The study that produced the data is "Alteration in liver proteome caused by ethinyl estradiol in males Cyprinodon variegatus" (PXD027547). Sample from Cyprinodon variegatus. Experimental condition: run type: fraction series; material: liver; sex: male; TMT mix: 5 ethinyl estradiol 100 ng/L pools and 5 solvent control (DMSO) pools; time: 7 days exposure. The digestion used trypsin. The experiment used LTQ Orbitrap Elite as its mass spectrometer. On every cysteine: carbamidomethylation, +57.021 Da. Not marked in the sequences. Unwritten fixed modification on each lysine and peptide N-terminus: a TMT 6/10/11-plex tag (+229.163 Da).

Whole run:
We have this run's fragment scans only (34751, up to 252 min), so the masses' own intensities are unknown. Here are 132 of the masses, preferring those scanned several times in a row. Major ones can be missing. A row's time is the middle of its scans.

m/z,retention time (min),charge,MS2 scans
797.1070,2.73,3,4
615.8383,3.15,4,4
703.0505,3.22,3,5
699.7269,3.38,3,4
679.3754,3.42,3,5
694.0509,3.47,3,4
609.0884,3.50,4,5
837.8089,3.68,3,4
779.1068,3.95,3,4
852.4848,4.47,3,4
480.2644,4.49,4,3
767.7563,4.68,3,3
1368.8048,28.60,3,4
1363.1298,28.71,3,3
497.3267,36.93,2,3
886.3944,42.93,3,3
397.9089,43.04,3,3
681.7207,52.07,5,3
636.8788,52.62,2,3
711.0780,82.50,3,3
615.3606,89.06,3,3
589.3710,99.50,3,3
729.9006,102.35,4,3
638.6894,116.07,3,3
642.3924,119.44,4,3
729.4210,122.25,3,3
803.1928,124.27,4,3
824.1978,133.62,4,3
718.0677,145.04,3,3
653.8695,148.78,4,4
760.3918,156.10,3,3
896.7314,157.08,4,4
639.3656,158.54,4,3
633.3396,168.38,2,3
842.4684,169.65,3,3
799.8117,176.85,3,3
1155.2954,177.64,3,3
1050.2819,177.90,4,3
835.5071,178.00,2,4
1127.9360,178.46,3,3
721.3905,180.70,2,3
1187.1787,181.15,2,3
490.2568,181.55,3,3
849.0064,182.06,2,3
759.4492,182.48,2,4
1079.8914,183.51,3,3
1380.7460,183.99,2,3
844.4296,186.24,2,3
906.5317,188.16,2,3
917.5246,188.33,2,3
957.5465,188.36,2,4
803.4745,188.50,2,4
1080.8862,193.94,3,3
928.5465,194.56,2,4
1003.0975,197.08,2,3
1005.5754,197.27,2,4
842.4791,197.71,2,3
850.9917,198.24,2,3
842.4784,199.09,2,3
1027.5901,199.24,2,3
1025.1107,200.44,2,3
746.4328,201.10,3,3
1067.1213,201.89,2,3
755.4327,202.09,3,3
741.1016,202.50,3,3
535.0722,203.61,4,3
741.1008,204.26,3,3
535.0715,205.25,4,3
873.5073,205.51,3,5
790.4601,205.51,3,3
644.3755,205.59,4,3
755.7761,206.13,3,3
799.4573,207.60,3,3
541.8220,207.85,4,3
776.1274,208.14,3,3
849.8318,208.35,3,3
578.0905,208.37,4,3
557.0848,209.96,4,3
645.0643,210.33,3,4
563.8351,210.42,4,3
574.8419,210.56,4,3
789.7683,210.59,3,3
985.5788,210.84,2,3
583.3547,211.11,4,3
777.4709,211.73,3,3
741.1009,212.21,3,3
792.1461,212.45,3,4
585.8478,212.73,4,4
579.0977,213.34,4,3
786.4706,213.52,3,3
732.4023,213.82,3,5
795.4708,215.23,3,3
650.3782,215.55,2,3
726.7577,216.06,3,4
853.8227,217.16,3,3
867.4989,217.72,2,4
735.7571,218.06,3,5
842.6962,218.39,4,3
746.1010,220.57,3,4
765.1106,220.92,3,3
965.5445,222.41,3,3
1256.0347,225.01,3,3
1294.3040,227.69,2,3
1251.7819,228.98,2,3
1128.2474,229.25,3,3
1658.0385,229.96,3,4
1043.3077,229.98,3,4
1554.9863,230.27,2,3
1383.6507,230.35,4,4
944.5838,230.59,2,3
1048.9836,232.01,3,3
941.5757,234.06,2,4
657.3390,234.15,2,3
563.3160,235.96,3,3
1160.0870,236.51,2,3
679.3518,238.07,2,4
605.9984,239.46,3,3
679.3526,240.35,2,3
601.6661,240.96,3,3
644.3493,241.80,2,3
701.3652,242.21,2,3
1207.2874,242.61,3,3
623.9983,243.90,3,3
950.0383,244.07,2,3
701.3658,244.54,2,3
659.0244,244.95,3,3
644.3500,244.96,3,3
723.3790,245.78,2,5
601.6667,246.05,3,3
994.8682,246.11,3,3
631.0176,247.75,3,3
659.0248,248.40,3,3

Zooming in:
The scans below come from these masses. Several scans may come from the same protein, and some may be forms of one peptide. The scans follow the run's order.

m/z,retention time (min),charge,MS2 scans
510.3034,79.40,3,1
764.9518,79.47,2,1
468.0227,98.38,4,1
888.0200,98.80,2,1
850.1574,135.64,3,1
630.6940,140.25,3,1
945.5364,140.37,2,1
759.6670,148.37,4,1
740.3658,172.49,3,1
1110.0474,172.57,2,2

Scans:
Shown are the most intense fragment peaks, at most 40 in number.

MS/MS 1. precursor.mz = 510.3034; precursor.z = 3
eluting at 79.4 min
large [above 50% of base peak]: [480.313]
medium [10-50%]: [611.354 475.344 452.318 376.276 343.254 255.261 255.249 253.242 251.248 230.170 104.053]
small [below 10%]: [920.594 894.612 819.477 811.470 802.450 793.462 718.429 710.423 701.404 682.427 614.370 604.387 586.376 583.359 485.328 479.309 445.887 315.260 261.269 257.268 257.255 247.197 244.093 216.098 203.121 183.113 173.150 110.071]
Call: LHMVTNEVK
Assignment confidence: secure, 99%
Source protein: ATP synthase subunit b (A0A3Q2CIH7)
Fragment assignments: 104.053 Imm-M, 110.071 Imm-H, 216.098 TN internal, 230.170 tag ion, 244.093 NE internal, 315.260 a1, 343.254 b1, 376.276 y1, 452.318 a2, 475.344 y2, 480.313 b2, 583.359 a3, 586.376 y3-H2O, 604.387 y3, 611.354 b3, 682.427 a4, 701.404 y4-NH3, 710.423 b4, 718.429 y4, 793.462 b5-H2O, 802.450 y5-NH3, 811.470 b5, 819.477 y5

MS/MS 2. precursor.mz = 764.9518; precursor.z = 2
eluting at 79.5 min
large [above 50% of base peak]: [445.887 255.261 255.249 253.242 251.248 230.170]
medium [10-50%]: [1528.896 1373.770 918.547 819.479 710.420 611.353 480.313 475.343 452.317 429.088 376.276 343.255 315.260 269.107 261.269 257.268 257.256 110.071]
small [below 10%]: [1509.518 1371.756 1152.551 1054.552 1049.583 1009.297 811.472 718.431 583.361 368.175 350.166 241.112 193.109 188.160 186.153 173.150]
The same neutral mass as scan 1, at another charge and at about the same time. Shared peaks include scan 1's b2, b3, b4, b5, y1, y2, y4 and y5.
Call: LHMVTNEVK
Assignment confidence: secure, 99%
Source protein: ATP synthase subunit b (A0A3Q2CIH7)
Fragment assignments: 110.071 Imm-H, 230.170 tag ion, 315.260 a1, 343.255 b1, 368.175 HMV internal, 376.276 y1, 452.317 a2, 475.343 y2, 480.313 b2, 583.361 a3, 611.353 b3, 710.420 b4, 718.431 y4, 811.472 b5, 819.479 y5, 918.547 y6, 1049.583 y7, 1054.552 b7, 1528.896 parent

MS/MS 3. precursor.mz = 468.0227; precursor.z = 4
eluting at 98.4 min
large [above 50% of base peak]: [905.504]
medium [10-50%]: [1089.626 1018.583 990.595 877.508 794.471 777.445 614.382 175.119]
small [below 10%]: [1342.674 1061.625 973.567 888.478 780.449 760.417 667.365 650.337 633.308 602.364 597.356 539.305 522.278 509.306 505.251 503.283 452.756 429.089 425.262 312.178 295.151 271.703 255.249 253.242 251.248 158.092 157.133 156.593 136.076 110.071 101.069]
Call: RLDYQIALQNLHR
Assignment confidence: secure, 99%
Source protein: ATP synthase subunit b (A0A3Q2CIH7)
Fragment assignments: 101.069 Imm-Q, 110.071 Imm-H, 136.076 Imm-Y, 156.593 y2++, 158.092 y1-NH3, 175.119 y1, 295.151 y2-NH3, 312.178 y2, 425.262 y3, 522.278 y4-NH3, 539.305 y4, 597.356 b3-NH3, 614.382 b3, 650.337 y5-NH3, 667.365 y5, 760.417 b4-NH3, 777.445 b4, 780.449 y6, 877.508 a5, 888.478 b5-NH3, 905.504 b5, 990.595 a6, 1018.583 b6, 1061.625 a7, 1089.626 b7

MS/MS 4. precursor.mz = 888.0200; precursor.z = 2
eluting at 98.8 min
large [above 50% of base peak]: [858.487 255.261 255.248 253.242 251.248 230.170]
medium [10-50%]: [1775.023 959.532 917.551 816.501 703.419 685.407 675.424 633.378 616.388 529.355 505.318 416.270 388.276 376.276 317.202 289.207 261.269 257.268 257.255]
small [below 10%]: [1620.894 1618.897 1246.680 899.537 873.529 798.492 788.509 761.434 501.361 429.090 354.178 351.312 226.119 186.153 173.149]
Call: SVISSITPQQEK
Assignment confidence: secure, 99%
Source protein: ATP synthase subunit b (A0A3Q2CIH7)
Fragment assignments: 226.119 PQ internal, 230.170 tag ion, 289.207 a1, 317.202 b1, 354.178 PQQ internal, 376.276 y1, 388.276 a2, 416.270 b2, 501.361 a3, 505.318 y2, 529.355 b3, 616.388 b4, 633.378 y3, 675.424 a5, 685.407 b5-H2O, 703.419 b5, 761.434 y4, 788.509 a6, 798.492 b6-H2O, 816.501 b6, 858.487 y5, 899.537 b7-H2O, 917.551 b7, 959.532 y6, 1246.680 y9, 1775.023 parent

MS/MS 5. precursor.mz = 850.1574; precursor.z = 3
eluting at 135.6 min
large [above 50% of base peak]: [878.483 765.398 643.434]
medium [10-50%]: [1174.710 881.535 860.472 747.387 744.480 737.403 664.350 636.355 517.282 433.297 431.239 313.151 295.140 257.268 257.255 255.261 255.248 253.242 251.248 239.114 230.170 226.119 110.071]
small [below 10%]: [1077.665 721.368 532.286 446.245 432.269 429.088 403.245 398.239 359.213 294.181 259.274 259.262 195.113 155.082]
Call: ESAFTIPGASLAPPVHTPIGK
Assignment confidence: secure, 99%
Source protein: Deaminated glutathione amidase (A0A3Q2CZY5)
Fragment assignments: 110.071 Imm-H, 155.082 PG internal, 195.113 PP internal, 226.119 PGA internal, 230.170 tag ion, 239.114 HT internal, 294.181 PPV internal, 313.151 PGAS internal, 359.213 b1, 431.239 PPVH internal, 432.269 y6-H2O++, 433.297 y2, 446.245 b2, 517.282 b3, 532.286 PPVHT internal, 636.355 a4, 643.434 y4, 664.350 b4, 737.403 a5, 744.480 y5, 747.387 b5-H2O, 765.398 b5, 860.472 b6-H2O, 878.483 b6, 881.535 y6, 1077.665 y8, 1174.710 y9

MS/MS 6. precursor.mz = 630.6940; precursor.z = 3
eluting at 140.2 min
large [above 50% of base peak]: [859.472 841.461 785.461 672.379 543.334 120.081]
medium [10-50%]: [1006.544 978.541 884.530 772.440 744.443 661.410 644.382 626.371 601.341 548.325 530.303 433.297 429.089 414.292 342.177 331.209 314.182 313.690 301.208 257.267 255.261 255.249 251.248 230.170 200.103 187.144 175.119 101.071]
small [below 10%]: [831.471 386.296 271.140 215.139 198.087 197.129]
Call: AIETQSFVLAAAQVGR
Assignment confidence: secure, 99%
Source protein: Deaminated glutathione amidase (A0A3Q2CZY5)
Fragment assignments: 101.071 Imm-Q, 120.081 Imm-F, 175.119 y1, 200.103 AQ internal, 230.170 tag ion, 271.140 AAQ internal, 301.208 b1, 314.182 y3-NH3, 331.209 y3, 342.177 AAAQ internal, 386.296 a2, 414.292 b2, 530.303 y5, 543.334 b3, 601.341 y6, 626.371 b4-H2O, 644.382 b4, 672.379 y7, 744.443 a5, 772.440 b5, 785.461 y8, 841.461 b6-H2O, 859.472 b6, 884.530 y9, 978.541 a7, 1006.544 b7

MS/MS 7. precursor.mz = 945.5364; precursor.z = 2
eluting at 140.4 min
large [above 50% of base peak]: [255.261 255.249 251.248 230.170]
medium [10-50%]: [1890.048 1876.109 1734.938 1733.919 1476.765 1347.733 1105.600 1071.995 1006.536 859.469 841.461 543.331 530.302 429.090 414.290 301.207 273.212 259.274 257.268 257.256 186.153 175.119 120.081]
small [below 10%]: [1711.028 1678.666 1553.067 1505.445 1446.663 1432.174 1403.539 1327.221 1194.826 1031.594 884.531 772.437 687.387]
The same neutral mass as scan 6, in a different charge state and at about the same time. Shared peaks include that scan's b2, b3, b5, b6, b7, y1, y5 and y9.
Call: AIETQSFVLAAAQVGR
Assignment confidence: secure, 99%
Source protein: Deaminated glutathione amidase (A0A3Q2CZY5)
Fragment assignments: 120.081 Imm-F, 175.119 y1, 230.170 tag ion, 273.212 a1, 301.207 b1, 414.290 b2, 530.302 y5, 543.331 b3, 772.437 b5, 841.461 b6-H2O, 859.469 b6, 884.531 y9, 1006.536 b7, 1031.594 y10, 1105.600 b8, 1347.733 y13, 1476.765 y14, 1890.048 parent

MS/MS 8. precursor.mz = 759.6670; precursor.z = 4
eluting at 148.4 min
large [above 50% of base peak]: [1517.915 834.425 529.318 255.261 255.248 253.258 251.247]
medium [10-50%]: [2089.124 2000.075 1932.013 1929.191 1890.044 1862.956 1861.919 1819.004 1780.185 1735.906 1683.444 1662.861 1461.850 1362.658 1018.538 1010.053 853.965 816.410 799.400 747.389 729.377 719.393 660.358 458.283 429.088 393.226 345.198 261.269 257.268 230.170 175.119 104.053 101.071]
Call: DIAMSSLAQAIEDEKKEQWR
Assignment confidence: secure, 99%
Source protein: ATP synthase subunit b (A0A3Q2CIH7)
Fragment assignments: 101.071 Imm-Q, 104.053 Imm-M, 175.119 y1, 230.170 tag ion, 345.198 b1, 458.283 b2, 529.318 b3, 660.358 b4, 719.393 a5, 729.377 b5-H2O, 747.389 b5, 816.410 b6-H2O, 834.425 b6, 1018.538 b8, 1461.850 y7, 1819.004 y10, 1890.044 y11, 2000.075 y12-H2O, 2089.124 y13

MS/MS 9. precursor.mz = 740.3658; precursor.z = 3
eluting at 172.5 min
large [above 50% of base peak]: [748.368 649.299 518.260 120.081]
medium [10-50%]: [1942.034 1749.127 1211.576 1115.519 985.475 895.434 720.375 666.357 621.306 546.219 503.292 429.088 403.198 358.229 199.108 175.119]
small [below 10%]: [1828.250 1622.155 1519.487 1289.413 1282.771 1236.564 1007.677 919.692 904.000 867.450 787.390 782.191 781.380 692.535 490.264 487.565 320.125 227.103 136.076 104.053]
Call: GACMVFLPEGFDYIGASR
Assignment confidence: secure, 99%
Source protein: Deaminated glutathione amidase (A0A3Q2CZY5)
Fragment assignments: 104.053 Imm-M, 120.081 Imm-F, 136.076 Imm-Y, 175.119 y1, 199.108 PE-CO internal, 227.103 PE internal, 320.125 GFD internal, 358.229 b2, 490.264 a3, 503.292 y5, 518.260 b3, 546.219 PEGFD internal, 621.306 a4, 649.299 b4, 666.357 y6, 720.375 a5, 748.368 b5, 781.380 y7, 895.434 b6, 985.475 y9, 1211.576 y11

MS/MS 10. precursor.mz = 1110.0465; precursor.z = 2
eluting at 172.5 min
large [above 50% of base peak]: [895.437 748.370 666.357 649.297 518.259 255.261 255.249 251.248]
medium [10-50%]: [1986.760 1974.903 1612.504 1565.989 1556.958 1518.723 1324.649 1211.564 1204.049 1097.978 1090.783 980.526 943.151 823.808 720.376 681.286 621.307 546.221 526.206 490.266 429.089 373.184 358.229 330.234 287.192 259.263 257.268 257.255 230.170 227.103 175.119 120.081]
The same neutral mass as scan 9, in a different charge state and at about the same time. Recurring here: that scan's b2, b3, b4, b5, b6, y1, y6 and y11.
Call: GACMVFLPEGFDYIGASR
Assignment confidence: secure, 99%
Source protein: Deaminated glutathione amidase (A0A3Q2CZY5)
Fragment assignments: 120.081 Imm-F, 175.119 y1, 227.103 PE internal, 230.170 tag ion, 287.192 b1, 330.234 a2, 358.229 b2, 373.184 y4-NH3, 490.266 a3, 518.259 b3, 546.221 PEGFD internal, 621.307 a4, 649.297 b4, 666.357 y6, 720.376 a5, 748.370 b5, 895.437 b6, 1211.564 y11, 1324.649 y12

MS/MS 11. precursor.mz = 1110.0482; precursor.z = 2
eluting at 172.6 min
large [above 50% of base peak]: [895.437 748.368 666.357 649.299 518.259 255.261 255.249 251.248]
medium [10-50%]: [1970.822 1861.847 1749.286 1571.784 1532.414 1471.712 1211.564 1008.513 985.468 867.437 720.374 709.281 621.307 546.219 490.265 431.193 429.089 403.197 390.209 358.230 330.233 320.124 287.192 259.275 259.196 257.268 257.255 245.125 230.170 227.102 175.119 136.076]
The same precursor as scan 10 and at about the same time. The peaks in common include that scan's b2, b3, b4, b5, b6, y1, y6 and y11.
Call: GACMVFLPEGFDYIGASR
Assignment confidence: secure, 99%
Source protein: Deaminated glutathione amidase (A0A3Q2CZY5)
Fragment assignments: 136.076 Imm-Y, 175.119 y1, 227.102 PE internal, 230.170 tag ion, 245.125 y2-NH3, 259.196 a1, 287.192 b1, 320.124 GFD internal, 330.233 a2, 358.230 b2, 390.209 y4, 431.193 PEGF internal, 490.265 a3, 518.259 b3, 546.219 PEGFD internal, 621.307 a4, 649.299 b4, 666.357 y6, 709.281 PEGFDY internal, 720.374 a5, 748.368 b5, 867.437 a6, 895.437 b6, 985.468 y9, 1008.513 b7, 1211.564 y11, 1471.712 y13, 1861.847 y16

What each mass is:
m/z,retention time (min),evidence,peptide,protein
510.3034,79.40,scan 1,LHMVTNEVK,ATP synthase subunit b (A0A3Q2CIH7)
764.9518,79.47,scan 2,LHMVTNEVK,ATP synthase subunit b (A0A3Q2CIH7)
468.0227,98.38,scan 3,RLDYQIALQNLHR,ATP synthase subunit b (A0A3Q2CIH7)
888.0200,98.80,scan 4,SVISSITPQQEK,ATP synthase subunit b (A0A3Q2CIH7)
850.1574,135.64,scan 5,ESAFTIPGASLAPPVHTPIGK,Deaminated glutathione amidase (A0A3Q2CZY5)
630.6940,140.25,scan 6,AIETQSFVLAAAQVGR,Deaminated glutathione amidase (A0A3Q2CZY5)
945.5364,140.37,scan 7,AIETQSFVLAAAQVGR,Deaminated glutathione amidase (A0A3Q2CZY5)
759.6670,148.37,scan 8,DIAMSSLAQAIEDEKKEQWR,ATP synthase subunit b (A0A3Q2CIH7)
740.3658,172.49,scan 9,GACMVFLPEGFDYIGASR,Deaminated glutathione amidase (A0A3Q2CZY5)
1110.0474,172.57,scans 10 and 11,GACMVFLPEGFDYIGASR,Deaminated glutathione amidase (A0A3Q2CZY5)

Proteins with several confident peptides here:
- Scans 1, 2, 3, 4 and 8: 4 peptides of ATP synthase subunit b (A0A3Q2CIH7). These scans cover residues 136-155, 182-190, 192-204 and 218-229 of its 252 residues.
- Scans 5, 6, 7, 9, 10 and 11: 3 peptides of Deaminated glutathione amidase (A0A3Q2CZY5). These scans cover residues 61-78, 161-181 and 230-245 of its 311 residues.